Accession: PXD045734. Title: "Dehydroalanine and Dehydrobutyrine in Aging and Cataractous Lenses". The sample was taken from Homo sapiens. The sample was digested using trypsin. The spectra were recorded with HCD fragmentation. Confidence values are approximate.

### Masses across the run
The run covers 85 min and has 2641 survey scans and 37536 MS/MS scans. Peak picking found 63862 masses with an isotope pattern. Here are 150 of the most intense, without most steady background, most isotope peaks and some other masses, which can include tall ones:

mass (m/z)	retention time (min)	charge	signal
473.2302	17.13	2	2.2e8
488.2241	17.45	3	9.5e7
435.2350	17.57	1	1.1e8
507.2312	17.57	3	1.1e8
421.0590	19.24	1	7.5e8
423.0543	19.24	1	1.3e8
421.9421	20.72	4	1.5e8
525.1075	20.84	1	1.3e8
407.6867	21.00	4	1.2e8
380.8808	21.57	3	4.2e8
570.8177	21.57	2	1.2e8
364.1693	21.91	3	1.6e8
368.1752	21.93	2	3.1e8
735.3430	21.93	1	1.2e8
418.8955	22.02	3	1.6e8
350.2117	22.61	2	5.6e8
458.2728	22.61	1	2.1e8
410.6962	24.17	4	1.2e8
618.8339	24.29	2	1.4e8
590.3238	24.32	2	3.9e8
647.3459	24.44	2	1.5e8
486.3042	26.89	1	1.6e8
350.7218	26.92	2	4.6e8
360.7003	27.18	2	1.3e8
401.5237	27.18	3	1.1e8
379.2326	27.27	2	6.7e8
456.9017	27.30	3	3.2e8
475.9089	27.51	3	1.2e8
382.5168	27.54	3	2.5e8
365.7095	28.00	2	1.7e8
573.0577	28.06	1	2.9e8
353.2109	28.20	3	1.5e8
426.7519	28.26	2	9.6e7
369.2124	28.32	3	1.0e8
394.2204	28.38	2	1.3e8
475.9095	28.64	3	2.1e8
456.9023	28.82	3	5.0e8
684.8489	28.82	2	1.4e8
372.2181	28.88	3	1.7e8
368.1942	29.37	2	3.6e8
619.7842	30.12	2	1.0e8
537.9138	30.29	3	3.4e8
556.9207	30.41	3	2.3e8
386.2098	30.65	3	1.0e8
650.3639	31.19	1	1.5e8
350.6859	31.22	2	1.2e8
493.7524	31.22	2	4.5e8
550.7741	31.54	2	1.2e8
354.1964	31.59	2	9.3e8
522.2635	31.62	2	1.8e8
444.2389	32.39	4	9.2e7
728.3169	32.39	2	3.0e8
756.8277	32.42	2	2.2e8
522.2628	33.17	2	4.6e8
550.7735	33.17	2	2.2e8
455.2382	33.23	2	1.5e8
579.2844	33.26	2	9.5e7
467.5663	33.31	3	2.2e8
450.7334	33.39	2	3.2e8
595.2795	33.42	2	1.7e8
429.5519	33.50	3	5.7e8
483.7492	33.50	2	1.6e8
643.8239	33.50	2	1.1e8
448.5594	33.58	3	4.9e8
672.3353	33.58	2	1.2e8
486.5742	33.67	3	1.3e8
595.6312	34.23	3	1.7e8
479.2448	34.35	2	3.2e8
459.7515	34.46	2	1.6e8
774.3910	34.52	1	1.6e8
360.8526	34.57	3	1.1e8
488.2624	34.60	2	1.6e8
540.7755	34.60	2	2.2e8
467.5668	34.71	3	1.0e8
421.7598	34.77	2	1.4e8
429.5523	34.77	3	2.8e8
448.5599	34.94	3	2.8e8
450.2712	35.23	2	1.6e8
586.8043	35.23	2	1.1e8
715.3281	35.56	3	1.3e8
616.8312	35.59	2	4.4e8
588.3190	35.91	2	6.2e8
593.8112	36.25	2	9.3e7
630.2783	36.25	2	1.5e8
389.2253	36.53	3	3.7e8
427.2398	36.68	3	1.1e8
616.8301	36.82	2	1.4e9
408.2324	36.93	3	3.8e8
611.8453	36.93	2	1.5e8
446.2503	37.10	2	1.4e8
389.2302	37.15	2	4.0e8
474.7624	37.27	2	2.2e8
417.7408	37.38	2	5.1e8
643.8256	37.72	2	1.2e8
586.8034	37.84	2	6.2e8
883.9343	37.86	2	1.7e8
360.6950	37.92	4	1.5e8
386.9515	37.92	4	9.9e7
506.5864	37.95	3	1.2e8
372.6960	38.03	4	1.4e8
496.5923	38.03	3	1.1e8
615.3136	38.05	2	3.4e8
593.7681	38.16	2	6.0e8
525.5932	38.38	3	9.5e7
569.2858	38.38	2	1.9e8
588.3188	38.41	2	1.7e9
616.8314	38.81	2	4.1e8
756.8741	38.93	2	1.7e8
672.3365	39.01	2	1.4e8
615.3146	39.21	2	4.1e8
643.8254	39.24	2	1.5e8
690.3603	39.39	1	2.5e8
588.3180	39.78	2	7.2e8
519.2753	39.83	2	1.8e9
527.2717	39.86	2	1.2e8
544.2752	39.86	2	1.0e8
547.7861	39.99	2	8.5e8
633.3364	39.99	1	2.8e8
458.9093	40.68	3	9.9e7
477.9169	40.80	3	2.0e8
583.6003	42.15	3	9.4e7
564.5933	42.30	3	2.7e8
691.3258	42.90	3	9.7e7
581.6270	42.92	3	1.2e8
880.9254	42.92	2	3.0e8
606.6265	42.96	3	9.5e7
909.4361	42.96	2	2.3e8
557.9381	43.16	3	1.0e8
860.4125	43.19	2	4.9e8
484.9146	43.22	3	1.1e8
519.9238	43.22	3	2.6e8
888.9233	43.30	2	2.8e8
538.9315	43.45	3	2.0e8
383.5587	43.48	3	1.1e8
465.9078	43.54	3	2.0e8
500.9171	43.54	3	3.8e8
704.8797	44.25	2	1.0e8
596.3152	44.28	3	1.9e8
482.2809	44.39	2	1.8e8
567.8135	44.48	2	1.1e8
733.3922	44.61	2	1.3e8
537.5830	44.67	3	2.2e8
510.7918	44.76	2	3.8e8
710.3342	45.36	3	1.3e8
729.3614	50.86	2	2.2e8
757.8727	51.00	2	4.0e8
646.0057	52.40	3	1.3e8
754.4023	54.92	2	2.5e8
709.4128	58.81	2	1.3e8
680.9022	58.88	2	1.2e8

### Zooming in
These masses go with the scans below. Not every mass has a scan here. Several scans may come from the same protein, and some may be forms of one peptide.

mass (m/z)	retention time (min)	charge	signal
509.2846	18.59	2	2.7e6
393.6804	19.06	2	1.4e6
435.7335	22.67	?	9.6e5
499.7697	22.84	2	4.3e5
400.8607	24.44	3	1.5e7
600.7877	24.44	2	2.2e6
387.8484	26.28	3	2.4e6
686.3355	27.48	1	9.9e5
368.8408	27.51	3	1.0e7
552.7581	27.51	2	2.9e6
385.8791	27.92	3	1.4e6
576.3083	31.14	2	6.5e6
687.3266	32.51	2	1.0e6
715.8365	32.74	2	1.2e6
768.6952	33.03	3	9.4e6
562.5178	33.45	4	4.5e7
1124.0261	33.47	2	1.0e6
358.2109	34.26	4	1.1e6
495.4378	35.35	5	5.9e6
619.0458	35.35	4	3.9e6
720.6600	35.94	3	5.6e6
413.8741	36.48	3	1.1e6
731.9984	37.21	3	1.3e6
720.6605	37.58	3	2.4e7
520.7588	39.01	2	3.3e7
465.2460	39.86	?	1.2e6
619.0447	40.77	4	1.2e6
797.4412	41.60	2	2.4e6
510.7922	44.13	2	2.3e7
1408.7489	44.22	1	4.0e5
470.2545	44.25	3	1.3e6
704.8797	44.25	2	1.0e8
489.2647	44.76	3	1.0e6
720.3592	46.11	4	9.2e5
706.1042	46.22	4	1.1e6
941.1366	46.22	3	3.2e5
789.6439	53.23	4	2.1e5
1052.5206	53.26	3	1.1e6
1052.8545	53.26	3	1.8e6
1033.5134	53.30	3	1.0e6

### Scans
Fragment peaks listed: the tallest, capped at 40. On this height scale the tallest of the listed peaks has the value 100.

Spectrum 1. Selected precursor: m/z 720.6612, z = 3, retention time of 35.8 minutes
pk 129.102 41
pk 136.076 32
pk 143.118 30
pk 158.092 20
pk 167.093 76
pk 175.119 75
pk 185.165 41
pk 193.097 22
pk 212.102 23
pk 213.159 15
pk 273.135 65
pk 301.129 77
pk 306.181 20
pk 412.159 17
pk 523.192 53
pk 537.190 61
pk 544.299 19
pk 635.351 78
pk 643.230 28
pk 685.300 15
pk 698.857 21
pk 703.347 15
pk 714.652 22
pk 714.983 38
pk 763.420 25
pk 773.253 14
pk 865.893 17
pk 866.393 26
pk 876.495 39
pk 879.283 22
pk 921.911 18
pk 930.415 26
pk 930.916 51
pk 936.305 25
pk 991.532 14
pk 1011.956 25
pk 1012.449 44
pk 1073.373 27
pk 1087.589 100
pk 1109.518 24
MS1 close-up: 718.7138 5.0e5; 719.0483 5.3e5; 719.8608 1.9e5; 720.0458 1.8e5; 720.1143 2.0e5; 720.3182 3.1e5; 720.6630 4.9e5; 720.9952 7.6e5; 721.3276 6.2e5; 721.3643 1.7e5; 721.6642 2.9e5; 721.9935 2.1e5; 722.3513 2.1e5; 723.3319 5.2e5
Rank 1: HYEC[+57.0215]SSDH[+57.0215]PNLQPYLSR (confidence 0.60); else HYEC[+57.0215]SSD[+57.0215]HPNLQPYLSR (confidence 0.15)
The fragments leave the site open.
Peak assignments under the best match:
Y immonium: 136.08
y1-NH3: 158.09
y1: 175.12
internal PN: 212.10
a2: 273.14
b2: 301.13
b3-H2O: 412.16
b8^2: 537.19
y9^2: 544.30
y5: 635.35
y11^2: 698.86
p-H2O^3: 714.65
p-NH3^3: 714.98
y14^2: 865.89
y14^2 13C: 866.39
y7: 876.50
y15-NH3^2: 921.91
y15^2: 930.42
y15^2 13C: 930.92
y16^2: 1011.96
y16^2 13C: 1012.45
b8: 1073.37
y9: 1087.59

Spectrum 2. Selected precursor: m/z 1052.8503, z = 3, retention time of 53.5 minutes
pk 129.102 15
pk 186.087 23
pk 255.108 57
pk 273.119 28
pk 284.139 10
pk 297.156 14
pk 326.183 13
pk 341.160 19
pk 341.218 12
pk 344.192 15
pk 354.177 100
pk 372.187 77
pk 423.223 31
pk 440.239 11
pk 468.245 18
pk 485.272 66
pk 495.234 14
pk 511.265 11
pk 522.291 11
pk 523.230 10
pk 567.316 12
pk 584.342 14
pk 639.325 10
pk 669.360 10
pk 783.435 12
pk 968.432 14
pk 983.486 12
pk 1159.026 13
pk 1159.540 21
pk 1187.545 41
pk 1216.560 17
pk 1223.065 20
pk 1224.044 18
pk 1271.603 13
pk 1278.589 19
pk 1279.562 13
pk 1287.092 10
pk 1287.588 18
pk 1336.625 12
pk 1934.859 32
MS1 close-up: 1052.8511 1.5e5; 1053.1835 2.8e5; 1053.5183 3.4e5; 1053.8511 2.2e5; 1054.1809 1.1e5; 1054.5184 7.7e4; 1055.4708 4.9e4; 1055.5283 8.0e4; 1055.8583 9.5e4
Rank 1: no peptide assigned

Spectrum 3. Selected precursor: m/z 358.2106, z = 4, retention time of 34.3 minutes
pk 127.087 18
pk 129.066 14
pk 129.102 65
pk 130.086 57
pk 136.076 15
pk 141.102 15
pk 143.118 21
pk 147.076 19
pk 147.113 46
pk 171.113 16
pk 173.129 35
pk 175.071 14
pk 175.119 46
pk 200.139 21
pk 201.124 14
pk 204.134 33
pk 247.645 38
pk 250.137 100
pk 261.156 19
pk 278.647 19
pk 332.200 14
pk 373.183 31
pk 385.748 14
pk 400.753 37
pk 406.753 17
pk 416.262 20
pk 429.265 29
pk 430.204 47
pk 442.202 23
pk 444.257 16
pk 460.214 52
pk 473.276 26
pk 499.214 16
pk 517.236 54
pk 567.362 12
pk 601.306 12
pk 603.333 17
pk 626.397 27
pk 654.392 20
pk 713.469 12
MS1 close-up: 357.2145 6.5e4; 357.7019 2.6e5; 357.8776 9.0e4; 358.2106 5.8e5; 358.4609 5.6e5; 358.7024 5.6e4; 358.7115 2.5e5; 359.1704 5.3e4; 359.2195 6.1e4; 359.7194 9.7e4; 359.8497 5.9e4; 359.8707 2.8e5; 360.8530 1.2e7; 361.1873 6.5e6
Rank 1: [+57.0215]-RTDSLSSLRPIK (confidence 0.30)
Peak assignments:
y1-H2O: 129.10
y1-NH3: 130.09
y1: 147.11
y7^2: 400.75
b3: 430.20
internal SSLR: 444.26
b4: 517.24
y6: 713.47

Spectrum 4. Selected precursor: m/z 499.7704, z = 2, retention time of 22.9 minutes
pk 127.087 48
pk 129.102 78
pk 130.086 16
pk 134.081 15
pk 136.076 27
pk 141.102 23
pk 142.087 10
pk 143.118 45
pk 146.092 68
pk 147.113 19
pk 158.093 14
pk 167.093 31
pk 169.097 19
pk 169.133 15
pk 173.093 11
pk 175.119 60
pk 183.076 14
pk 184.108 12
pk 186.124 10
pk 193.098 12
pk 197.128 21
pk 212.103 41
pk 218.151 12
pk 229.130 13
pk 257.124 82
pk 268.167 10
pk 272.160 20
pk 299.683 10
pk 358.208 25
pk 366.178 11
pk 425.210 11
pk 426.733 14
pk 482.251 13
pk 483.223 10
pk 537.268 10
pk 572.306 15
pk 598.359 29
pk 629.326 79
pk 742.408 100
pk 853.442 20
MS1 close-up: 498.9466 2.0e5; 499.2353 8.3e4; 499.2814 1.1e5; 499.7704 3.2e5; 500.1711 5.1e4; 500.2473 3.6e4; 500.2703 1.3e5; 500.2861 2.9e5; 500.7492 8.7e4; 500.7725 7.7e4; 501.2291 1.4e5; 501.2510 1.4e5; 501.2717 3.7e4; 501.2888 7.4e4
Rank 1: [+57.0215]-AQLGGPEAAK (confidence 0.70)
Peak assignments:
y1-H2O: 129.10
y1-NH3: 130.09
y1: 147.11
internal GGP: 212.10
y2: 218.15
a2: 229.13
b2: 257.12
y3-NH3: 272.16
y9-H2O^2: 426.73
y6: 572.31
y7: 629.33
y8: 742.41
y9-NH3: 853.44

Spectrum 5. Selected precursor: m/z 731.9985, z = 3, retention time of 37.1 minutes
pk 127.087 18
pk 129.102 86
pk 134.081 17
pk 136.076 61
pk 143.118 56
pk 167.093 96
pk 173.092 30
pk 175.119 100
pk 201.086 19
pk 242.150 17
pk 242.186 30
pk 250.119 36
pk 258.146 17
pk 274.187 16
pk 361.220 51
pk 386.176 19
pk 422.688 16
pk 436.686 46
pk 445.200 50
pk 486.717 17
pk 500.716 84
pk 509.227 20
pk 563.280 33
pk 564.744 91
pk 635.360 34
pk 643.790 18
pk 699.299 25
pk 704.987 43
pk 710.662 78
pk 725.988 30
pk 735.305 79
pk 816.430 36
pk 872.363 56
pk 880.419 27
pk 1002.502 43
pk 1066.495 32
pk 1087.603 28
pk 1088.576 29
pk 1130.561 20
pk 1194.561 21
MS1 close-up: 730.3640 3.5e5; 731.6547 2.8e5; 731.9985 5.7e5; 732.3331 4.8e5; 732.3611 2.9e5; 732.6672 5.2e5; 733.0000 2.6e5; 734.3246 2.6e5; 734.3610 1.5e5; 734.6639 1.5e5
Rank 1: [+57.0215]-RGDYADHQQWM[+15.9949]GLSDSVR (confidence 0.50); else RGD[+57.0215]YADHQQWM[+15.9949]GLSDSVR (confidence 0.15)
The fragments leave the site open.
Peak assignments under the best match:
Y immonium: 136.08
y1: 175.12
internal GLS: 258.15
y2: 274.19
y3: 361.22
b3: 386.18
b7^2: 436.69
b8^2: 500.72
y5: 563.28
b9^2: 564.74
p-CH4SO^3: 710.66
p-H2O^3: 725.99
b6: 735.31
b7: 872.36
y8: 880.42
y9-CH4SO: 1002.50
y9: 1066.50
y10-CH4SO: 1130.56
y10: 1194.56

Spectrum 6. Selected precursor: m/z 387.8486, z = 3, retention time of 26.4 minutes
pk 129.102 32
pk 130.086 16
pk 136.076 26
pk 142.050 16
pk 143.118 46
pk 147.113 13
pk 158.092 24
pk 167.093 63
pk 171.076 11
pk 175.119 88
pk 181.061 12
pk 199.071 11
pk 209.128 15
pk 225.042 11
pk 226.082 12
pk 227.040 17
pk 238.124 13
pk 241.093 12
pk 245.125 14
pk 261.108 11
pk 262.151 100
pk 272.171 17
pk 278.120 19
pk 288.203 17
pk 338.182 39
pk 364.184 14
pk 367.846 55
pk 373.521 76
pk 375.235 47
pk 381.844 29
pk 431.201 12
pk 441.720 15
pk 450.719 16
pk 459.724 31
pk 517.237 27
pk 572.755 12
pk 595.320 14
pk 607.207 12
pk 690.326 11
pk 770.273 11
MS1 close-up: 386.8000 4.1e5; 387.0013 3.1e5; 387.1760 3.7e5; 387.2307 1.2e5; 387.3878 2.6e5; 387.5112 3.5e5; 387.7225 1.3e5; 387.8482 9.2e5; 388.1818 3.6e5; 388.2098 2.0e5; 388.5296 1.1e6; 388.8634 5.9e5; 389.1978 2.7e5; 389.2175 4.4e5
Rank 1: QDEH[+57.0215]GYISR (confidence 0.55); else QDE[+57.0215]HGYISR (confidence 0.15)
The fragments leave the site open.
Peak assignments under the best match:
Y immonium: 136.08
y1-NH3: 158.09
y1: 175.12
b2-H2O: 226.08
y2-NH3: 245.13
y2: 262.15
internal YIS: 364.18
y3: 375.24
p-H2O^3: 381.84
y7-H2O^2: 450.72
y7^2: 459.72
y8^2: 517.24
y5: 595.32
b5-NH3: 607.21
b6-NH3: 770.27

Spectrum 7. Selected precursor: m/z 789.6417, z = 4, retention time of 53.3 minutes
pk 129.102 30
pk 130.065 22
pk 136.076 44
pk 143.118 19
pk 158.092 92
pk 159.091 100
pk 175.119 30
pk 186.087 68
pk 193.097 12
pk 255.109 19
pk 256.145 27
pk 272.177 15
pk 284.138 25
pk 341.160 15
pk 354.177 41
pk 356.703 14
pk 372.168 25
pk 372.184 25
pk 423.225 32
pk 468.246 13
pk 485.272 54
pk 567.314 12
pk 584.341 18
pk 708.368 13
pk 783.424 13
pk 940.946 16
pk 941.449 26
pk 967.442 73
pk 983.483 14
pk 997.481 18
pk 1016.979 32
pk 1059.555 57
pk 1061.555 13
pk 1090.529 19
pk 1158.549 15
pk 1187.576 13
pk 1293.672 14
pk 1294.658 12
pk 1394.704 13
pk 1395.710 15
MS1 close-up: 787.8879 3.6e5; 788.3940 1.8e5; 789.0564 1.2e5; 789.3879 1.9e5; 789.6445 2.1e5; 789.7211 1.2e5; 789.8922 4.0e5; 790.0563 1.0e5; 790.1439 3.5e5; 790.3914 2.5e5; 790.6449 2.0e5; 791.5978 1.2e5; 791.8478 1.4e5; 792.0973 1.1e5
Rank 1: [+57.0215]-AGSVLVQAGPWVGYEQANC[+57.0215]KGEQFVFEK (confidence 0.30)
Peak assignments:
y1-H2O: 129.10
Y immonium: 136.08
a2: 158.09
W immonium: 159.09
b2: 186.09
b3-H2O: 255.11
internal PW-CO: 256.15
internal PW: 284.14
internal GPW: 341.16
b4-H2O: 354.18
b4: 372.18
y3: 423.23
b5: 485.27
b6: 584.34
y16^2: 967.44
y8: 983.48
y17^2: 1016.98
y19^2: 1158.55

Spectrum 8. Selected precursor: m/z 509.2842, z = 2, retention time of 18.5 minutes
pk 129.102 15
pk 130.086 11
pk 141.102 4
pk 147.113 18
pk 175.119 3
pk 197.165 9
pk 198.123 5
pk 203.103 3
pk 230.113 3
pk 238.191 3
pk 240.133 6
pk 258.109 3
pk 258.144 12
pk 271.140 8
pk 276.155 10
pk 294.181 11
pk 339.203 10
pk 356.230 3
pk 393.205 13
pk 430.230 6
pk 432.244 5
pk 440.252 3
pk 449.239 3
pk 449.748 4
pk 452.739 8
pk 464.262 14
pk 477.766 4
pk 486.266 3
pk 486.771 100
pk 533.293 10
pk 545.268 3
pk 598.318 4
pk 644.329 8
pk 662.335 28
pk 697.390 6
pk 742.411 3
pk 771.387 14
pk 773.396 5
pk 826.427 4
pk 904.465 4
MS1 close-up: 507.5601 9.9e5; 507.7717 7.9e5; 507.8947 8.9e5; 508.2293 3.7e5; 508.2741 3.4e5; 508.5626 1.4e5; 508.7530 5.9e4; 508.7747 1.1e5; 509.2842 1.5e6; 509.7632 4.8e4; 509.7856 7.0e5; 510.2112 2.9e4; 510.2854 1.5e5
Rank 1: NLKETGVEK (confidence 0.95)
Peak assignments:
y1-H2O: 129.10
y1-NH3: 130.09
y1: 147.11
y2-H2O: 258.14
y2: 276.16
b3-NH3: 339.20
b3: 356.23
y4: 432.24
y5: 533.29
y6-H2O: 644.33
y6: 662.34
b7: 742.41
y7-NH3: 773.40

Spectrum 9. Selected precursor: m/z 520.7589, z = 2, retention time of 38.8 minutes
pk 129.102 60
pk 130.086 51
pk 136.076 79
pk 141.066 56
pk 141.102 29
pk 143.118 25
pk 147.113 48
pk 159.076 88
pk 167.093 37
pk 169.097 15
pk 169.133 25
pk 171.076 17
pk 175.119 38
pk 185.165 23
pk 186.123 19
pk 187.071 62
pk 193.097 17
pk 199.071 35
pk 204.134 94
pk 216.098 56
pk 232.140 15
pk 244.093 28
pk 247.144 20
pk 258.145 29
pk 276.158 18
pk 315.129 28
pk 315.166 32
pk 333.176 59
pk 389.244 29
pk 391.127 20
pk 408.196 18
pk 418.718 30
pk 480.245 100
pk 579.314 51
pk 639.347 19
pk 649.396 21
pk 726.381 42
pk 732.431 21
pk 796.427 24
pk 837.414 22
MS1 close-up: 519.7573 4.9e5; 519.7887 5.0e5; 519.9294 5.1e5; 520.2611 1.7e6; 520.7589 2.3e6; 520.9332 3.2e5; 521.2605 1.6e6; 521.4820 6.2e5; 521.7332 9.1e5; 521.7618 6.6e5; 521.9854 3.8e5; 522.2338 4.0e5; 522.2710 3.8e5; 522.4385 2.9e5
Rank 1: GEQFVFE[+57.0215]K (confidence 0.75)
Peak assignments:
y1-H2O: 129.10
y1-NH3: 130.09
y1: 147.11
a2: 159.08
b2: 187.07
internal FV: 247.14
b3: 315.13
y2-H2O: 315.17
y2: 333.18
y6-H2O^2: 418.72
y3: 480.25
y4: 579.31
y5: 726.38
y6-NH3: 837.41

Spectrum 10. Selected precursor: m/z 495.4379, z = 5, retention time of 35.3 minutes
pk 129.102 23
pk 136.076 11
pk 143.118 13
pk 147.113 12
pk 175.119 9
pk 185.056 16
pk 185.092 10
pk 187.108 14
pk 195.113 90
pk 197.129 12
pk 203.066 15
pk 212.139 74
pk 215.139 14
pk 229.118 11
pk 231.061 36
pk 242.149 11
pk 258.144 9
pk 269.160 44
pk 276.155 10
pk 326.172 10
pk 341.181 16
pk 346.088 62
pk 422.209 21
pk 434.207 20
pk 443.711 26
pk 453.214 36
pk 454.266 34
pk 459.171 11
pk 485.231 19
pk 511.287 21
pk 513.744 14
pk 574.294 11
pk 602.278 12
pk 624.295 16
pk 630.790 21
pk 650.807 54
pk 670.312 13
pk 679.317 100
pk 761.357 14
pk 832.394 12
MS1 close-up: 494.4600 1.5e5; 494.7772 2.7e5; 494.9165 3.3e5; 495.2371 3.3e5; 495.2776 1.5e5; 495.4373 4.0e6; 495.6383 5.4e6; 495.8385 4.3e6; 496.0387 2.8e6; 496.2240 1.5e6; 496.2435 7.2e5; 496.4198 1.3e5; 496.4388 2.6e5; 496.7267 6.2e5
Rank 1: K[+114.0317]MEIIDDDVPSFHAHGYQEK (confidence 0.35)
Peak assignments:
y1-H2O: 129.10
Y immonium: 136.08
y1: 147.11
a1: 215.14
y2-H2O: 258.14
y2: 276.16
internal DDD: 346.09
y11^3: 434.21
internal IDDD: 459.17
y8^2: 485.23
y10^2: 602.28
y5: 624.30
y11^2: 650.81
b11-H2O^2: 670.31
b11^2: 679.32
y6: 761.36
y7: 832.39

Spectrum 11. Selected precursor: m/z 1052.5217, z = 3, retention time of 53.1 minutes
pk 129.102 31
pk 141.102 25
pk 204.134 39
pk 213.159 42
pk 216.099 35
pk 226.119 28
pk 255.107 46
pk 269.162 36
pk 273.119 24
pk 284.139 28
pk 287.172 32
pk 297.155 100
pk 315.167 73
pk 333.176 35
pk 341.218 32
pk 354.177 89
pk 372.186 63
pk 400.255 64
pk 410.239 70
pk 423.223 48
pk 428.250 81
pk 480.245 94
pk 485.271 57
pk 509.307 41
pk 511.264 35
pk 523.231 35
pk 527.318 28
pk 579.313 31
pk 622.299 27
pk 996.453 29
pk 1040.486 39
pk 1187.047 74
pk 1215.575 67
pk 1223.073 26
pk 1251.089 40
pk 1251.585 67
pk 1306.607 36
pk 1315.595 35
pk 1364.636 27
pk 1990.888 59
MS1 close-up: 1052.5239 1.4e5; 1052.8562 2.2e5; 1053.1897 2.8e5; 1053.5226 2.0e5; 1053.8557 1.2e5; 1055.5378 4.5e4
Rank 1: AGSVLVQAGPWVGYEQANC[+57.0215]KGEQFVFE[+57.0215]K (confidence 0.35)
Peak assignments:
y1-H2O: 129.10
internal VL: 213.16
b3: 216.10
internal AGP: 226.12
internal PW: 284.14
a4: 287.17
b4-H2O: 297.16
b4: 315.17
y2: 333.18
internal LVQ: 341.22
internal QAGP: 354.18
a5: 400.26
b5-H2O: 410.24
b5: 428.25
y3: 480.25
b6-H2O: 509.31
b6: 527.32
y4: 579.31
y19^2: 1187.05
b23^2: 1215.58
y21^2: 1251.09
y21^2 13C: 1251.59
y22-NH3^2: 1306.61
y23^2: 1364.64
y16: 1990.89

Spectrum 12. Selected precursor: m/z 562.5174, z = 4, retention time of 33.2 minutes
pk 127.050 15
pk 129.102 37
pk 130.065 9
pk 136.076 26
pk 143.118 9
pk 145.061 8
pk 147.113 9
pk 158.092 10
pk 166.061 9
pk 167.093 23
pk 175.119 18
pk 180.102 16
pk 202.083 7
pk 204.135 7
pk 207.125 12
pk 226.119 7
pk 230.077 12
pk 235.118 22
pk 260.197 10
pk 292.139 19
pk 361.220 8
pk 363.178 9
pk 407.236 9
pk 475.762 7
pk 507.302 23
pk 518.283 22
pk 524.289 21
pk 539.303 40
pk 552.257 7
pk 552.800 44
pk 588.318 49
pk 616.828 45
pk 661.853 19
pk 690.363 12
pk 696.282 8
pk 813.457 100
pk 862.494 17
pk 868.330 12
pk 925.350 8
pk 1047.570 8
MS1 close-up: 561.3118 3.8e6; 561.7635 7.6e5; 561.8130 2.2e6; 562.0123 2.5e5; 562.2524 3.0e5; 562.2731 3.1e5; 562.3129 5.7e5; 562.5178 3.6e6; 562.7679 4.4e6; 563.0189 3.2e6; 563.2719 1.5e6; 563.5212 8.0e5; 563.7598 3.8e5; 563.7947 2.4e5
Rank 1: [+57.0215]-GDYKDSSDFGAPHPQVQSVR (confidence 0.30)
Peak assignments:
Y immonium: 136.08
y1-NH3: 158.09
y1: 175.12
a2: 202.08
internal PH-CO: 207.13
internal PQ: 226.12
b2: 230.08
internal PH: 235.12
y3: 361.22
internal HPQ: 363.18
y7^2: 407.24
y8^2: 475.76
y9^2: 524.29
y11^2: 588.32
y12^2: 661.85
y7: 813.46
b8: 925.35
y9: 1047.57

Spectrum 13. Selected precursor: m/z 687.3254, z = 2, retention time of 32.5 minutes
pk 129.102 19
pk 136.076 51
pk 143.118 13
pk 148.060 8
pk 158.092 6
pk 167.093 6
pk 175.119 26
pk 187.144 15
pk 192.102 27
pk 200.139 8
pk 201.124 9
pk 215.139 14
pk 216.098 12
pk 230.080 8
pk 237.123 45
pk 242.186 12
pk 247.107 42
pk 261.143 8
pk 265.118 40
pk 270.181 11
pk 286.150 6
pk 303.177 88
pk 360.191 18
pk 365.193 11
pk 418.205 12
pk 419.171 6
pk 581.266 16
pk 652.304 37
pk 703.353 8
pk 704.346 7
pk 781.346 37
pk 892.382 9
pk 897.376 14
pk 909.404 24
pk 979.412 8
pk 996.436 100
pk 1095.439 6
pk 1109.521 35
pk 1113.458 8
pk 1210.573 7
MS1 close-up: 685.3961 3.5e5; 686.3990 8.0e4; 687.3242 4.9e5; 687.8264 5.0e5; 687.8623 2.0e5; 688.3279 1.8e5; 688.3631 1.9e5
Rank 1: YTISQEAYDQR (confidence 0.99)
Peak assignments:
Y immonium: 136.08
y1-NH3: 158.09
y1: 175.12
internal TI-CO: 187.14
internal IS: 201.12
internal TI: 215.14
internal SQ: 216.10
a2: 237.12
b2-H2O: 247.11
b2: 265.12
y2-NH3: 286.15
y2: 303.18
b3-H2O: 360.19
y3: 418.21
y4: 581.27
y5: 652.30
y6: 781.35
y7-NH3: 892.38
y7: 909.40
y8-NH3: 979.41
y8: 996.44
y9: 1109.52
y10: 1210.57

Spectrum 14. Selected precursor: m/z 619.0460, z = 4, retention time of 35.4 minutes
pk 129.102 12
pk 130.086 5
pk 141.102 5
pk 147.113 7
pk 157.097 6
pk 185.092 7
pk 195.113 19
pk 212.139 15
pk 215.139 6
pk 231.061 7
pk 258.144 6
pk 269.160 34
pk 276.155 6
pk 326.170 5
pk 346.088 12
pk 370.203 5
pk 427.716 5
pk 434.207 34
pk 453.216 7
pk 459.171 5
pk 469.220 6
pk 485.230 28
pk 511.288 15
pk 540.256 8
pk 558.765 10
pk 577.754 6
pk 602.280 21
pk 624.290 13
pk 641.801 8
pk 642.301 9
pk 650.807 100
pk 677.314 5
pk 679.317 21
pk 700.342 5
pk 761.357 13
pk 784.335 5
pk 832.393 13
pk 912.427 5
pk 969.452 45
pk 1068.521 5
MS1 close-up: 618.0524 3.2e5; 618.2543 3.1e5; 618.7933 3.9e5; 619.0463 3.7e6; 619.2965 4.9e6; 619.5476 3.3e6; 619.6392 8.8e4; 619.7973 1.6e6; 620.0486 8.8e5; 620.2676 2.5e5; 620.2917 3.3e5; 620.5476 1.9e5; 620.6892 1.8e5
Rank 1: K[+114.0317]MEIIDDDVPSFHAHGYQEK (confidence 0.80)
Peak assignments:
y1-H2O: 129.10
y1-NH3: 130.09
y1: 147.11
internal PS-CO: 157.10
internal PS: 185.09
a1: 215.14
internal DD: 231.06
y2-H2O: 258.14
y2: 276.16
internal DDD: 346.09
y11^3: 434.21
internal IDDD: 459.17
internal PSFH: 469.22
y8^2: 485.23
internal PSFHA: 540.26
y9^2: 558.77
y10^2: 602.28
y11-H2O^2: 641.80
y11-H2O^2 13C: 642.30
y11^2: 650.81
internal PSFHAH: 677.31
b11^2: 679.32
y12^2: 700.34
y6: 761.36
y7: 832.39
y8: 969.45

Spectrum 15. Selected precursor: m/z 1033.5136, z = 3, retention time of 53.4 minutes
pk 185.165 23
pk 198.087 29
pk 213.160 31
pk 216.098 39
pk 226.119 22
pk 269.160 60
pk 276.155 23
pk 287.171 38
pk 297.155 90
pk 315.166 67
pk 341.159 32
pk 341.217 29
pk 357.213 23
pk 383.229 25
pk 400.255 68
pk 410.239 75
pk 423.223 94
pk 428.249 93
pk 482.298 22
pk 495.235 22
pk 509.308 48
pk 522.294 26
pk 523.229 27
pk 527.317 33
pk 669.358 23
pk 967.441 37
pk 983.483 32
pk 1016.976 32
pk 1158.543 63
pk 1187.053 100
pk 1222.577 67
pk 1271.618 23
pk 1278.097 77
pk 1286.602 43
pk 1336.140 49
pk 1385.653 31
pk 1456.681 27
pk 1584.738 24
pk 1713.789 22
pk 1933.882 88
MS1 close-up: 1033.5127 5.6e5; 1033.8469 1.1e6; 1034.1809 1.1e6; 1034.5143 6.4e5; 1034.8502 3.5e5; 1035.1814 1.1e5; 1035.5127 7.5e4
Rank 1: AGSVLVQAGPWVGYEQANC[+57.0215]KGEQFVFEK (confidence 0.99)
Peak assignments:
internal VL-CO: 185.17
b3-H2O: 198.09
internal VL: 213.16
b3: 216.10
internal AGP: 226.12
y2: 276.16
a4: 287.17
b4-H2O: 297.16
b4: 315.17
internal GPW: 341.16
internal LVQ: 341.22
internal GSVL: 357.21
a5: 400.26
b5-H2O: 410.24
y3: 423.22
b5: 428.25
b6-H2O: 509.31
y4: 522.29
b6: 527.32
y5: 669.36
y16^2: 967.44
y8: 983.48
y17^2: 1016.98
y19^2: 1158.54
y20^2: 1187.05
y21^2: 1222.58
y10: 1271.62
y22-NH3^2: 1278.10
y22^2: 1286.60
y23^2: 1336.14
y11: 1385.65
y12: 1456.68
y13: 1584.74
y14: 1713.79
y16: 1933.88

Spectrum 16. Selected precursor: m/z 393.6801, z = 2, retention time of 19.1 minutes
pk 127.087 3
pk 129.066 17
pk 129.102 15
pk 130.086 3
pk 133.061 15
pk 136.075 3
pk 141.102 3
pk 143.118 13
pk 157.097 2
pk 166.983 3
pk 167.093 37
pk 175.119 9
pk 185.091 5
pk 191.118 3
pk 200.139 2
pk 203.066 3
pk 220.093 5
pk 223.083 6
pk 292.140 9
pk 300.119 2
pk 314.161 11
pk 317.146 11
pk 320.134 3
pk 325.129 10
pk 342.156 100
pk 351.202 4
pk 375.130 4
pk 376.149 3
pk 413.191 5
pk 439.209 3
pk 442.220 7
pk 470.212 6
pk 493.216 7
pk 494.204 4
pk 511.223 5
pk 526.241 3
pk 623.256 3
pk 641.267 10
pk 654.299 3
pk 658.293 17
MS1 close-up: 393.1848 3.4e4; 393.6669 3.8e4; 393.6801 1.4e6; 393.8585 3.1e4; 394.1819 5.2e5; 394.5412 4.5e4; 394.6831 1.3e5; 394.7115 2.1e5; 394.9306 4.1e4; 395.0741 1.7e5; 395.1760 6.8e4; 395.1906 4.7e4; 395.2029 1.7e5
Rank 1: GAFH[+57.0215]PSN (confidence 0.90)
Peak assignments:
b2: 129.07
y1: 133.06
y2-NH3: 203.07
y2: 220.09
y3-NH3: 300.12
y3: 317.15
internal AFH[+57.0215]: 413.19
internal FH[+57.0215]P: 439.21
a4: 442.22
b4: 470.21
y4-H2O: 493.22
y4-NH3: 494.20
y4: 511.22
internal FH[+57.0215]PS: 526.24
y5-NH3: 641.27
b6: 654.30
y5: 658.29

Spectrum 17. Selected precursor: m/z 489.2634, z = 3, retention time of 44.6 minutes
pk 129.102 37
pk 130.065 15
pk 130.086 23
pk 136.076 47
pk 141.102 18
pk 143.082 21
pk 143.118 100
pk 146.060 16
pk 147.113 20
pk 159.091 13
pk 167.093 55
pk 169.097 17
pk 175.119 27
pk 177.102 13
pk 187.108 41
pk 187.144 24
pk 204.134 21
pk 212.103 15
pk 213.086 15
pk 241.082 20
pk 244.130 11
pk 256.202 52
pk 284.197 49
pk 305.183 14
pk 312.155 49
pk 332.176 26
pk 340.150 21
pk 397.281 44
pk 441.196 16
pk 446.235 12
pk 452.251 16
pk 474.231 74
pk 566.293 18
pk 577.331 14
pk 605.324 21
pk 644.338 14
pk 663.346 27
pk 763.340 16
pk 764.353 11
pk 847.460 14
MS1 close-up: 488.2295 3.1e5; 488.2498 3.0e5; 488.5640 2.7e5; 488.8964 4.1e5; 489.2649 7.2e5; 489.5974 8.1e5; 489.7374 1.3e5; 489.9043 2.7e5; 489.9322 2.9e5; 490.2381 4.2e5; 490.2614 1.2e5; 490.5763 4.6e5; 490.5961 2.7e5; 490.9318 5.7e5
Rank 1: [+57.0215]-IILYENPNFTGK (confidence 0.75)
Peak assignments:
y1-H2O: 129.10
y1-NH3: 130.09
Y immonium: 136.08
a1: 143.12
y1: 147.11
y2-NH3: 187.11
y2: 204.13
internal NP: 212.10
a2: 256.20
b2: 284.20
y3: 305.18
y6^2: 332.18
b3: 397.28
y4: 452.25
y5: 566.29
y6: 663.35

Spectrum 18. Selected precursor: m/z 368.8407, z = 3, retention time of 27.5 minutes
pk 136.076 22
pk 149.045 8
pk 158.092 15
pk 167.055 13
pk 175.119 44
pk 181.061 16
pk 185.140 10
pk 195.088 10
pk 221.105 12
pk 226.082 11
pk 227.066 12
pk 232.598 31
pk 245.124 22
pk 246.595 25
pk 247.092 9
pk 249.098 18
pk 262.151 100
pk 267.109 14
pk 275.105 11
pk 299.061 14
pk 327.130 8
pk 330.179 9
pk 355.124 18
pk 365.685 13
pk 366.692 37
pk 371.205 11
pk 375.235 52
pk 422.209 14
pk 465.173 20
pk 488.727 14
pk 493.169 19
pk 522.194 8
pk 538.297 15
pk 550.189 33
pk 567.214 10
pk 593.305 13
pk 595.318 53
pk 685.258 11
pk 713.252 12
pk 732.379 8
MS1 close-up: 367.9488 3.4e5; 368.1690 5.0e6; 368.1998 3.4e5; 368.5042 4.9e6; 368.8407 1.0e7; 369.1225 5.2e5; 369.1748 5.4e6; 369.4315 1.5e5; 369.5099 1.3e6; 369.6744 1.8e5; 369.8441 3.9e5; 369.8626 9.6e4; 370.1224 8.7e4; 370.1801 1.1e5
Rank 1: QDEHGYISR (confidence 0.99)
Peak assignments:
Y immonium: 136.08
y1-NH3: 158.09
y1: 175.12
internal HG: 195.09
b2-H2O: 226.08
b2-NH3: 227.07
y2-NH3: 245.12
b4-H2O^2: 246.60
internal EH-H2O: 249.10
y2: 262.15
internal EH: 267.11
b5-H2O^2: 275.11
b3-H2O: 355.12
y6^2: 366.69
y3: 375.24
y7-H2O^2: 422.21
y8^2: 488.73
b4-NH3: 493.17
y4: 538.30
b5-NH3: 550.19
b5: 567.21
y5: 595.32
b6-NH3: 713.25
y6: 732.38

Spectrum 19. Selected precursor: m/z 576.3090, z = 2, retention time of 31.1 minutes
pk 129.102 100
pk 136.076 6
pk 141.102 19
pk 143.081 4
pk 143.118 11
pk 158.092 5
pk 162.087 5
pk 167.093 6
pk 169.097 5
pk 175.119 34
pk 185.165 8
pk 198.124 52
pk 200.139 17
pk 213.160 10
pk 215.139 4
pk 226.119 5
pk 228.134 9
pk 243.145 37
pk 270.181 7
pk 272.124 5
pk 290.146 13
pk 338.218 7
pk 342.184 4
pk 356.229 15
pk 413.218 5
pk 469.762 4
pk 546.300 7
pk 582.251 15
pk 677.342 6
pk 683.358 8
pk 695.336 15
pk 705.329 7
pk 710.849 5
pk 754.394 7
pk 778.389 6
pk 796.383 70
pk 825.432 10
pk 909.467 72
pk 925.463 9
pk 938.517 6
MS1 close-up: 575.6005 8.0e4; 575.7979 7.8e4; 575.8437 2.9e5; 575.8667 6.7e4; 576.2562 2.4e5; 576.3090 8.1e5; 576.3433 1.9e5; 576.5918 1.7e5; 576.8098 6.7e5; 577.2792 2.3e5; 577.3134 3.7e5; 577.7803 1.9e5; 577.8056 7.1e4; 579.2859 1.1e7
Rank 1: [+57.0215]-GKITLYEDR (confidence 0.60); else GK[+57.0215]ITLYEDR (confidence 0.15)
The fragments leave the site open.
Peak assignments under the best match:
Y immonium: 136.08
y1-NH3: 158.09
y1: 175.12
internal IT: 215.14
b2-NH3: 226.12
b2: 243.15
y2: 290.15
b3-H2O: 338.22
b3: 356.23
y4: 582.25
y5: 695.34
y6: 796.38
y7: 909.47

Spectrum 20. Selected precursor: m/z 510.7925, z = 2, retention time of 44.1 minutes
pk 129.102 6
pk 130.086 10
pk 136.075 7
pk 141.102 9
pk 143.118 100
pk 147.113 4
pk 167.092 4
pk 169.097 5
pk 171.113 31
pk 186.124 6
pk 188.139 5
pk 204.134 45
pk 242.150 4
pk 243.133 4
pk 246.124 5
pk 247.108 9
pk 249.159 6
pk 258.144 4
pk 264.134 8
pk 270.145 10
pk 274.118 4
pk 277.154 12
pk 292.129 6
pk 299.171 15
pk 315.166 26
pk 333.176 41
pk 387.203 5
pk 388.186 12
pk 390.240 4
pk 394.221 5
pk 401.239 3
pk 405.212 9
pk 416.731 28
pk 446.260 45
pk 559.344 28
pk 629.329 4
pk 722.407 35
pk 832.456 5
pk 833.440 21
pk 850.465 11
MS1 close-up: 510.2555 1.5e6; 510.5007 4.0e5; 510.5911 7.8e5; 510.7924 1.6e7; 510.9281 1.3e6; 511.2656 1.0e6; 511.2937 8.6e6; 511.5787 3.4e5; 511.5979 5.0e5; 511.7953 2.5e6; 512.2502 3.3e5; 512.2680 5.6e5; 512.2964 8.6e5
Rank 1: GLQYLLE[+57.0215]K (confidence 0.70)
Peak assignments:
y1-H2O: 129.10
y1-NH3: 130.09
Y immonium: 136.08
a2: 143.12
y1: 147.11
b2: 171.11
internal LQ: 242.15
internal YL-CO: 249.16
internal QY-CO: 264.13
internal YL: 277.15
internal QY: 292.13
b3: 299.17
y2-H2O: 315.17
y2: 333.18
internal YLL: 390.24
internal LQY: 405.21
y6-H2O^2: 416.73
y3: 446.26
y4: 559.34
y5: 722.41
y6-H2O: 832.46
y6-NH3: 833.44
y6: 850.47

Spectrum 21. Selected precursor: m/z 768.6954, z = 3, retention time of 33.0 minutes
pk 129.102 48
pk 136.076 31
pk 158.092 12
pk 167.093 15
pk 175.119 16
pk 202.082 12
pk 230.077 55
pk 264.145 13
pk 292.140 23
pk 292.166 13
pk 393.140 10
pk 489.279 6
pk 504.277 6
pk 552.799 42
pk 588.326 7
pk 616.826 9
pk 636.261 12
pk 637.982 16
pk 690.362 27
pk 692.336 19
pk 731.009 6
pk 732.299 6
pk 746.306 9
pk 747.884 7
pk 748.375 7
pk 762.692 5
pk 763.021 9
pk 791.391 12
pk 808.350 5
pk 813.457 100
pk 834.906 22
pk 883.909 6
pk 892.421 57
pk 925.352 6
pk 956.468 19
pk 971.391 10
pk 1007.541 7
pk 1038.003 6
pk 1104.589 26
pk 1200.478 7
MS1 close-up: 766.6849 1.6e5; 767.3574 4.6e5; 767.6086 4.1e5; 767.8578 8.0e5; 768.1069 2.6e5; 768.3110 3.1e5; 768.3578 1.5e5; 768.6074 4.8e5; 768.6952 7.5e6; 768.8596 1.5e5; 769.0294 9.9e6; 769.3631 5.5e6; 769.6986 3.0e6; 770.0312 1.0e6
Rank 1: GDYK[+114.0317]DSSDFGAPHPQVQSVR (confidence 0.20); else GDYK[+114.0317]DSSDFAGPHPQVQSVR (confidence 0.05)
The peaks leave doubt about the order of one residue pair.
Peak assignments under the best match:
Y immonium: 136.08
y1-NH3: 158.09
y1: 175.12
y4: 489.28
y11^2: 588.33
b13^2: 746.31
p-H2O^3: 762.69
p-NH3^3: 763.02
y7: 813.46

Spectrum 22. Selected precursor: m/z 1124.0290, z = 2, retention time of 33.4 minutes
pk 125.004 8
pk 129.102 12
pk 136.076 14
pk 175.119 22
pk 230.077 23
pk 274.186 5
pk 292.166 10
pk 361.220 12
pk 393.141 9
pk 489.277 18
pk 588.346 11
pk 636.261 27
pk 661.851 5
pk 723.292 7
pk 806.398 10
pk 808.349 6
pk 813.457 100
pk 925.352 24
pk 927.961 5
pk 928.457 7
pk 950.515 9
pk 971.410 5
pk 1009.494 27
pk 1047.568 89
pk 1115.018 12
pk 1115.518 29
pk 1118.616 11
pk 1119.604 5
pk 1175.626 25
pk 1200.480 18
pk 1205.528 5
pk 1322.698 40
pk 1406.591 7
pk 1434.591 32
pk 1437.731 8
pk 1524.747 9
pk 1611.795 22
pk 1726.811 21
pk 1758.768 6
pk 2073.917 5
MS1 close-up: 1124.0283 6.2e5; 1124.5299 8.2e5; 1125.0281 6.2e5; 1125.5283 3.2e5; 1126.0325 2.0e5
Rank 1: [+57.0215]-GDYKDSSDFGAPHPQVQSVR (confidence 0.70)
Peak assignments:
Y immonium: 136.08
y1: 175.12
b2: 230.08
y2: 274.19
internal YK: 292.17
y3: 361.22
b3: 393.14
y4: 489.28
y5: 588.35
b5: 636.26
y12^2: 661.85
b6: 723.29
y15^2: 806.40
y7: 813.46
b8: 925.35
y17^2: 927.96
y17^2 13C: 928.46
y8: 950.52
y18^2: 1009.49
y9: 1047.57
p-H2O^2: 1115.02
p-NH3^2: 1115.52
y11: 1175.63
b11: 1200.48
y12: 1322.70
a13: 1406.59
b13: 1434.59
y13: 1437.73
y14: 1524.75
y15: 1611.80
y16: 1726.81
b16: 1758.77

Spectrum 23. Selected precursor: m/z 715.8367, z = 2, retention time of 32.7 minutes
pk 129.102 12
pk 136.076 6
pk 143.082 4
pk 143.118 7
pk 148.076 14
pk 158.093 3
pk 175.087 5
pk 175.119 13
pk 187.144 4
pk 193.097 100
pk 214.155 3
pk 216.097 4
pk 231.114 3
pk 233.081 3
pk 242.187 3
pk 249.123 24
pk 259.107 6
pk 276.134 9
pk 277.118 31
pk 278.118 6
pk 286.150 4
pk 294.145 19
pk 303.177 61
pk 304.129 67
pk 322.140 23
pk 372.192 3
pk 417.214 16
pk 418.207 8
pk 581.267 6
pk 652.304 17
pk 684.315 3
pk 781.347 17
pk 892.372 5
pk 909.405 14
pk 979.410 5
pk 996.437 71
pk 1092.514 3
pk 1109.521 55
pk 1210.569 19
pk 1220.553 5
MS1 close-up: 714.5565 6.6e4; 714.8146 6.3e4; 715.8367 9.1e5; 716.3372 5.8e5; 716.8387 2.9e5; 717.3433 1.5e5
Against scan 13, the neutral mass is about 57.02 Da heavier. Recurring here: that scan's y3, y4, y5, y6, y7, y8, y9 and y10. Moved by the same mass: scan 13's b2 to 322.14.
Rank 1: [+57.0215]-YTISQEAYDQR (confidence 0.85)
Peak assignments:
Y immonium: 136.08
y1-NH3: 158.09
y1: 175.12
a1: 193.10
internal SQ: 216.10
y2-NH3: 286.15
a2: 294.15
y2: 303.18
b2-H2O: 304.13
b2: 322.14
b3-H2O: 417.21
y3: 418.21
y4: 581.27
y5: 652.30
y6: 781.35
y7-NH3: 892.37
y7: 909.41
y8-NH3: 979.41
y8: 996.44
y9: 1109.52
y10: 1210.57

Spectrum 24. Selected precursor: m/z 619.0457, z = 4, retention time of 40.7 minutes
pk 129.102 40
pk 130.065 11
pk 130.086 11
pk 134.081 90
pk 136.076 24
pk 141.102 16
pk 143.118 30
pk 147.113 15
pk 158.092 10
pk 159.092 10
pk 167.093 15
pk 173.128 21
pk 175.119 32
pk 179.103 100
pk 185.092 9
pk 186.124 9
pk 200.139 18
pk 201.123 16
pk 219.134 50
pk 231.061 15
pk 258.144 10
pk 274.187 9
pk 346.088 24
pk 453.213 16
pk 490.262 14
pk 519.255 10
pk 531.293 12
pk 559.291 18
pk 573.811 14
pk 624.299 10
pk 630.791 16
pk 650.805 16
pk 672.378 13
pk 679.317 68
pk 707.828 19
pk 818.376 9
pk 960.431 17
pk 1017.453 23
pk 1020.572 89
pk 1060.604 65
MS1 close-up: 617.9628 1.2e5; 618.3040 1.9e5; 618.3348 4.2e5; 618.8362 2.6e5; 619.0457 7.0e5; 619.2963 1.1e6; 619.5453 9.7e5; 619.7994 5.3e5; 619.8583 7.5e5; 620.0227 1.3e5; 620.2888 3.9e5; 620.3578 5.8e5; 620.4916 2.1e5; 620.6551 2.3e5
Rank 1: K[+114.0317]MEIIDDDVPSFHAHGYQEK (confidence 0.30)
Peak assignments:
y1-H2O: 129.10
y1-NH3: 130.09
Y immonium: 136.08
y1: 147.11
y2-H2O: 258.14
y5: 624.30
y11^2: 650.81
b11^2: 679.32

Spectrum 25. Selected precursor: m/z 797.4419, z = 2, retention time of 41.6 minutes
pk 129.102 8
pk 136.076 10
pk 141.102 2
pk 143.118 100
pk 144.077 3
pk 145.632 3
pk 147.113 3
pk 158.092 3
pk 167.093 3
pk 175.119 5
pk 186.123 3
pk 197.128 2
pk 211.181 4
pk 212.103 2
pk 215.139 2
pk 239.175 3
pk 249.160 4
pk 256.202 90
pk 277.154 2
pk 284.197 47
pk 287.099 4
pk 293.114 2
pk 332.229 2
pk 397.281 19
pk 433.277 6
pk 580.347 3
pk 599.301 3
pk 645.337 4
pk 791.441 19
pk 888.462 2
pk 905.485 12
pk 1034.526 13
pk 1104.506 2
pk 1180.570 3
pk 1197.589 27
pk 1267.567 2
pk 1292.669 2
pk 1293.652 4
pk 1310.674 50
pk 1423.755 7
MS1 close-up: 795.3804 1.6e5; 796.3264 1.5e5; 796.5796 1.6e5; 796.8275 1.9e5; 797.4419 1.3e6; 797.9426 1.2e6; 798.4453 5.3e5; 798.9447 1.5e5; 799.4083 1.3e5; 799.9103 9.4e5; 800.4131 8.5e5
Rank 1: [+57.0215]-IILYENPNFTGKK (confidence 0.75)
Peak assignments:
y1-H2O: 129.10
Y immonium: 136.08
a1: 143.12
y1: 147.11
internal GK: 186.12
internal NP: 212.10
internal LY-CO: 249.16
a2: 256.20
internal LY: 277.15
b2: 284.20
internal YE: 293.11
y3: 332.23
b3: 397.28
y4: 433.28
y5: 580.35
y10^2: 599.30
internal PNFTGK: 645.34
y7: 791.44
y8-NH3: 888.46
y8: 905.49
y9: 1034.53
y10-NH3: 1180.57
y10: 1197.59
y11-H2O: 1292.67
y11-NH3: 1293.65
y11: 1310.67
y12: 1423.76

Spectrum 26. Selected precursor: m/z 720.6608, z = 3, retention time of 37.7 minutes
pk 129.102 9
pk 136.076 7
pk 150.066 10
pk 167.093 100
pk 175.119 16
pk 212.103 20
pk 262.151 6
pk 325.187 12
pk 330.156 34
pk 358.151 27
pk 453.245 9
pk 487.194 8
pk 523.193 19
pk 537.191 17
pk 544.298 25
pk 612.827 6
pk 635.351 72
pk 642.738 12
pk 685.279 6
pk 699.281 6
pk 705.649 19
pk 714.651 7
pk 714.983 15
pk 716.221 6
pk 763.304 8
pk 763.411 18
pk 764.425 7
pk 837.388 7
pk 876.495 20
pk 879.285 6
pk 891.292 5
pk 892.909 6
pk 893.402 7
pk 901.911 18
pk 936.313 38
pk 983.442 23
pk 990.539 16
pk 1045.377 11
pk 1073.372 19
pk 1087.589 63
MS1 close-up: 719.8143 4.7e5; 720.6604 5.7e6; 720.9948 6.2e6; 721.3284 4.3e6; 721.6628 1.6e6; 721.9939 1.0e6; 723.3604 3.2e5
Rank 1: H[+57.0215]YEC[+57.0215]SSDHPNLQPYLSR (confidence 0.65); else [+57.0215]-HYEC[+57.0215]SSDHPNLQPYLSR (confidence 0.25)
The fragments leave the site open.
Peak assignments under the best match:
Y immonium: 136.08
a1: 167.09
y1: 175.12
internal PN: 212.10
y2: 262.15
internal PNL: 325.19
a2: 330.16
b2: 358.15
internal PNLQ: 453.25
b3: 487.19
b8^2: 537.19
y9^2: 544.30
y10^2: 612.83
y5: 635.35
b10^2: 642.74
b11^2: 699.28
p-H2O^3: 714.65
p-NH3^3: 714.98
b12^2: 763.30
y6: 763.41
y14^2: 837.39
y7: 876.50
y15-H2O^2: 892.91
y15-NH3^2: 893.40
y15^2: 901.91
b7: 936.31
y16^2: 983.44
y8: 990.54
a8: 1045.38
b8: 1073.37
y9: 1087.59

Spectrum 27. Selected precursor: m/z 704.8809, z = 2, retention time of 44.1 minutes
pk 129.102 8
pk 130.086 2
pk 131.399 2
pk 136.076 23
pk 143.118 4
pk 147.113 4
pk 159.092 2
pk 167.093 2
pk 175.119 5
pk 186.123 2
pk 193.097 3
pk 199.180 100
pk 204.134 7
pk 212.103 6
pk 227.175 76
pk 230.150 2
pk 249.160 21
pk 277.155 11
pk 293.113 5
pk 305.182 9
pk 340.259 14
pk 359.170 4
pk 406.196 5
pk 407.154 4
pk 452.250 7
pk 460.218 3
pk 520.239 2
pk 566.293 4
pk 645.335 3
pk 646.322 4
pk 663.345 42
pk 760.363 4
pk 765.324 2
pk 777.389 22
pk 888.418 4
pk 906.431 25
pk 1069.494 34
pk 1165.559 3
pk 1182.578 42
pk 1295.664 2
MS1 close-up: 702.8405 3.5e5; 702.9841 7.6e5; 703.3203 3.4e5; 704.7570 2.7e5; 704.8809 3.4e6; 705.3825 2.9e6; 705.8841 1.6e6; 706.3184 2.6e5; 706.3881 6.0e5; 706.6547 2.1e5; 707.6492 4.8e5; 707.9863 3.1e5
Rank 1: IILYENPNFTGK (confidence 0.99)
Peak assignments:
y1-H2O: 129.10
y1-NH3: 130.09
Y immonium: 136.08
y1: 147.11
y2-H2O: 186.12
a2: 199.18
y2: 204.13
internal NP: 212.10
b2: 227.18
internal LY-CO: 249.16
internal LY: 277.16
internal YE: 293.11
y3: 305.18
b3: 340.26
internal PNF: 359.17
internal LYE: 406.20
internal YEN: 407.15
y4: 452.25
internal PNFT: 460.22
internal LYEN: 520.24
y5: 566.29
y6-H2O: 645.34
y6-NH3: 646.32
y6: 663.35
y7-NH3: 760.36
y7: 777.39
y8-H2O: 888.42
y8: 906.43
y9: 1069.49
y10-NH3: 1165.56
y10: 1182.58
y11: 1295.66

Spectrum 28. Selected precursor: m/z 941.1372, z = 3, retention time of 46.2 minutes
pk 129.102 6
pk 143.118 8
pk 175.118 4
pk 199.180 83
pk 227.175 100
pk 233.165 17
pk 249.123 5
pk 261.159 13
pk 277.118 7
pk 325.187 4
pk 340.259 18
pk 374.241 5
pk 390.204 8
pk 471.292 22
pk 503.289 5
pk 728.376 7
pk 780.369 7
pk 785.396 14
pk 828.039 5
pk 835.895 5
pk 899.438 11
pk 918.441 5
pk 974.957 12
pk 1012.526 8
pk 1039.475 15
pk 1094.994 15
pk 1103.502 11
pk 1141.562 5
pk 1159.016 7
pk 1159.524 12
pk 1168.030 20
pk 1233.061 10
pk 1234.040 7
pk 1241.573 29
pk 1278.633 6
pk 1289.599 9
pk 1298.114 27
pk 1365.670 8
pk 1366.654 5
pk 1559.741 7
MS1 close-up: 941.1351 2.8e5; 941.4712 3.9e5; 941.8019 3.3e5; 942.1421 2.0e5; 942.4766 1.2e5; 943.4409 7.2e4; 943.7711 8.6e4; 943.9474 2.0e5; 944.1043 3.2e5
Rank 1: IIIFEQENFQGHSHELNGPC[+57.0215]PNLK (confidence 0.99)
Peak assignments:
y1-H2O: 129.10
a2: 199.18
b2: 227.18
internal IF-CO: 233.17
internal FE-CO: 249.12
internal IF: 261.16
internal FE: 277.12
internal PNL: 325.19
b3: 340.26
y3: 374.24
internal IFE: 390.20
y4: 471.29
internal IIFE: 503.29
y6: 728.38
y14^2: 780.37
y7: 785.40
y15-NH3^2: 835.90
y8: 899.44
y17^2: 974.96
y9: 1012.53
y18^2: 1039.48
y19-NH3^2: 1094.99
y19^2: 1103.50
y10: 1141.56
y20-H2O^2: 1159.02
y20-NH3^2: 1159.52
y20^2: 1168.03
y21-NH3^2: 1233.06
y21^2: 1241.57
y11: 1278.63
y22-NH3^2: 1289.60
y22^2: 1298.11
y12: 1365.67
y14: 1559.74

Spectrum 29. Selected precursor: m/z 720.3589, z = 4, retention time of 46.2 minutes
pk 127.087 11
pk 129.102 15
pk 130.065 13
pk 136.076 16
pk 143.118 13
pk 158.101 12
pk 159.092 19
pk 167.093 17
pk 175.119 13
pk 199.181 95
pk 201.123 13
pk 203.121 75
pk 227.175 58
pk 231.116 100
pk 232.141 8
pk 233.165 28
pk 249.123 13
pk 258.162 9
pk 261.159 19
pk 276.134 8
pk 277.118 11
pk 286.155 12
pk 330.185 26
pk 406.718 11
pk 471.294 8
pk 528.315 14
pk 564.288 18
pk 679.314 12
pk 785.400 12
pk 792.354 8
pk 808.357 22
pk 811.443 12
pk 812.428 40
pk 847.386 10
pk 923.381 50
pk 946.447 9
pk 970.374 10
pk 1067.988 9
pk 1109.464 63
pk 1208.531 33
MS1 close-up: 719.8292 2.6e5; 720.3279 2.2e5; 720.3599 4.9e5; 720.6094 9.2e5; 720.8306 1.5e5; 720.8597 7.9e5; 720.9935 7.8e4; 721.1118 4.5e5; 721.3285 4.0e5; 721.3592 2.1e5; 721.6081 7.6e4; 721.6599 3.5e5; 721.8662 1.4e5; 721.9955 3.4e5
Rank 1: IIIFEQENFQGHSH[+57.0215]ELNGPC[+57.0215]PNLK (confidence 0.15); else IIIFEQENFQGH[+57.0215]SHELNGPC[+57.0215]PNLK (confidence 0.15); else IIIFEQENFQGHSHE[+57.0215]LNGPC[+57.0215]PNLK (confidence 0.05)
The fragments leave the site open.
Peak assignments under the best match:
y1-H2O: 129.10
a2: 199.18
b2: 227.18
y4: 471.29
y7: 785.40
y16^2: 946.45
y18^2: 1067.99

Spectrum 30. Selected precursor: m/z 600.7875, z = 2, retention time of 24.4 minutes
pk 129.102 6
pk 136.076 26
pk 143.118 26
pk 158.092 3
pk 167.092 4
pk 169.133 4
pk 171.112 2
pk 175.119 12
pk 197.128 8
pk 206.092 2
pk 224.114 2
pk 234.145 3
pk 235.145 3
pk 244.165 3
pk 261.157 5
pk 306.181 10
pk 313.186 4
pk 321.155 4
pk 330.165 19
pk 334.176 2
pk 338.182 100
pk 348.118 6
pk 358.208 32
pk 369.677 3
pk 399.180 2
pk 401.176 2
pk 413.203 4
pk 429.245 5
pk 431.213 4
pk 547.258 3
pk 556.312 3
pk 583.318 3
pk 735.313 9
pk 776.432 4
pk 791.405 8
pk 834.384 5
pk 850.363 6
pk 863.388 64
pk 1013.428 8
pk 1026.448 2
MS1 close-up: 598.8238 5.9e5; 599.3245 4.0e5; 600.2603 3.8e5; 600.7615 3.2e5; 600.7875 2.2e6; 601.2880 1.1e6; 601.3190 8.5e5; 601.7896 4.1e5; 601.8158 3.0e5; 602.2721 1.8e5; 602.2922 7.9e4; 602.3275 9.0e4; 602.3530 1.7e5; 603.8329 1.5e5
Rank 1: [+57.0215]-LYEREDYR (confidence 0.85)
Peak assignments:
Y immonium: 136.08
a1: 143.12
y1-NH3: 158.09
b1: 171.11
y1: 175.12
a2: 306.18
y2-NH3: 321.16
b2: 334.18
y2: 338.18
y5^2: 369.68
internal RED: 401.18
y6-NH3: 850.36
b6: 863.39
y7-NH3: 1013.43
b7: 1026.45

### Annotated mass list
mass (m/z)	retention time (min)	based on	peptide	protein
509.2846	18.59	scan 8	NLKETGVEK	CRYBB2
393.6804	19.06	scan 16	GAFH[+57.0215]PSN	CRYBB2
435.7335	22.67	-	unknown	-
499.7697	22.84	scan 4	[+57.0215]-AQLGGPEAAK (uncertain)	HSPB1, if the peptide is right
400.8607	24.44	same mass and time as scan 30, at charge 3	[+57.0215]-LYEREDYR	CRYGD
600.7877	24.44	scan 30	[+57.0215]-LYEREDYR	CRYGD
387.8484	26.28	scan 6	QDEH[+57.0215]GYISR (uncertain)	HSPB1, if the peptide is right
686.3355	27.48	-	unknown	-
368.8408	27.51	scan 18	QDEHGYISR	HSPB1
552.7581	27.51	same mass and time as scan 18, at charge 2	QDEHGYISR	HSPB1
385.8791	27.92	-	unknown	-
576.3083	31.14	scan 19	[+57.0215]-GKITLYEDR (uncertain)	CRYGD, if the peptide is right
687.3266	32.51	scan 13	YTISQEAYDQR	TBCB
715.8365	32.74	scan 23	[+57.0215]-YTISQEAYDQR	TBCB
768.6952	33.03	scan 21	GDYK[+114.0317]DSSDFGAPHPQVQSVR (only a guess)	CRYBB2, if the peptide is right
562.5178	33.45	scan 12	[+57.0215]-GDYKDSSDFGAPHPQVQSVR (only a guess)	CRYBB2, if the peptide is right
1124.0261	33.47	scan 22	[+57.0215]-GDYKDSSDFGAPHPQVQSVR (uncertain)	CRYBB2, if the peptide is right
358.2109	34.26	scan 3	[+57.0215]-RTDSLSSLRPIK (only a guess)	CRYBB2, if the peptide is right
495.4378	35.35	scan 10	K[+114.0317]MEIIDDDVPSFHAHGYQEK (only a guess)	CRYBB2, if the peptide is right
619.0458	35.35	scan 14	K[+114.0317]MEIIDDDVPSFHAHGYQEK (uncertain)	CRYBB2, if the peptide is right
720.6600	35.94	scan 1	HYEC[+57.0215]SSDH[+57.0215]PNLQPYLSR (uncertain)	CRYGD, if the peptide is right
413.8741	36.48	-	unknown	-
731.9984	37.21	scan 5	[+57.0215]-RGDYADHQQWM[+15.9949]GLSDSVR (only a guess)	CRYGD, if the peptide is right
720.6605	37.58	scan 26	H[+57.0215]YEC[+57.0215]SSDHPNLQPYLSR (site uncertain)	CRYGD
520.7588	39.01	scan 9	GEQFVFE[+57.0215]K (uncertain)	CRYBB2, if the peptide is right
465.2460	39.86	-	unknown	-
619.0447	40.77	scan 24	K[+114.0317]MEIIDDDVPSFHAHGYQEK (only a guess)	CRYBB2, if the peptide is right
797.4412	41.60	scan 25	[+57.0215]-IILYENPNFTGKK (uncertain)	CRYBB2, if the peptide is right
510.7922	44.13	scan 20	GLQYLLE[+57.0215]K (uncertain)	CRYBB2, if the peptide is right
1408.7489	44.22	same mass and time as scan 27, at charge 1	IILYENPNFTGK	CRYBB2
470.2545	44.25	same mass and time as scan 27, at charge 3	IILYENPNFTGK	CRYBB2
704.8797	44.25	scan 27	IILYENPNFTGK	CRYBB2
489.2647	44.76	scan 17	[+57.0215]-IILYENPNFTGK (uncertain)	CRYBB2, if the peptide is right
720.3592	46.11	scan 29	IIIFEQENFQGHSH[+57.0215]ELNGPC[+57.0215]PNLK (only a guess)	CRYBB2, if the peptide is right
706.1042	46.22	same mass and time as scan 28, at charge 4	IIIFEQENFQGHSHELNGPC[+57.0215]PNLK	CRYBB2
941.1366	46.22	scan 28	IIIFEQENFQGHSHELNGPC[+57.0215]PNLK	CRYBB2
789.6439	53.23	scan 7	[+57.0215]-AGSVLVQAGPWVGYEQANC[+57.0215]KGEQFVFEK (only a guess)	CRYBB2, if the peptide is right
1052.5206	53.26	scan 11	AGSVLVQAGPWVGYEQANC[+57.0215]KGEQFVFE[+57.0215]K (only a guess)	CRYBB2, if the peptide is right
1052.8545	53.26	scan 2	unknown	-
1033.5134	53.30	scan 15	AGSVLVQAGPWVGYEQANC[+57.0215]KGEQFVFEK	CRYBB2

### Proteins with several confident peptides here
- Scans 8, 15, 16, 27 and 28: 5 peptides of Beta-crystallin B2 (CRYBB2, P43320). These scans cover residues 19-76, 109-120 and 199-205 of its 205 residues. Scans 3, 7, 9, 10, 11, 12, 14, 17, 20, 21, 22, 24, 25 and 29 may belong here too.
- Scans 26 and 30: 2 peptides of Gamma-crystallin D (CRYGD, P07320). These scans cover residues 16-32 and 92-99 of its 174 residues. Scans 1, 5 and 19 may belong here too.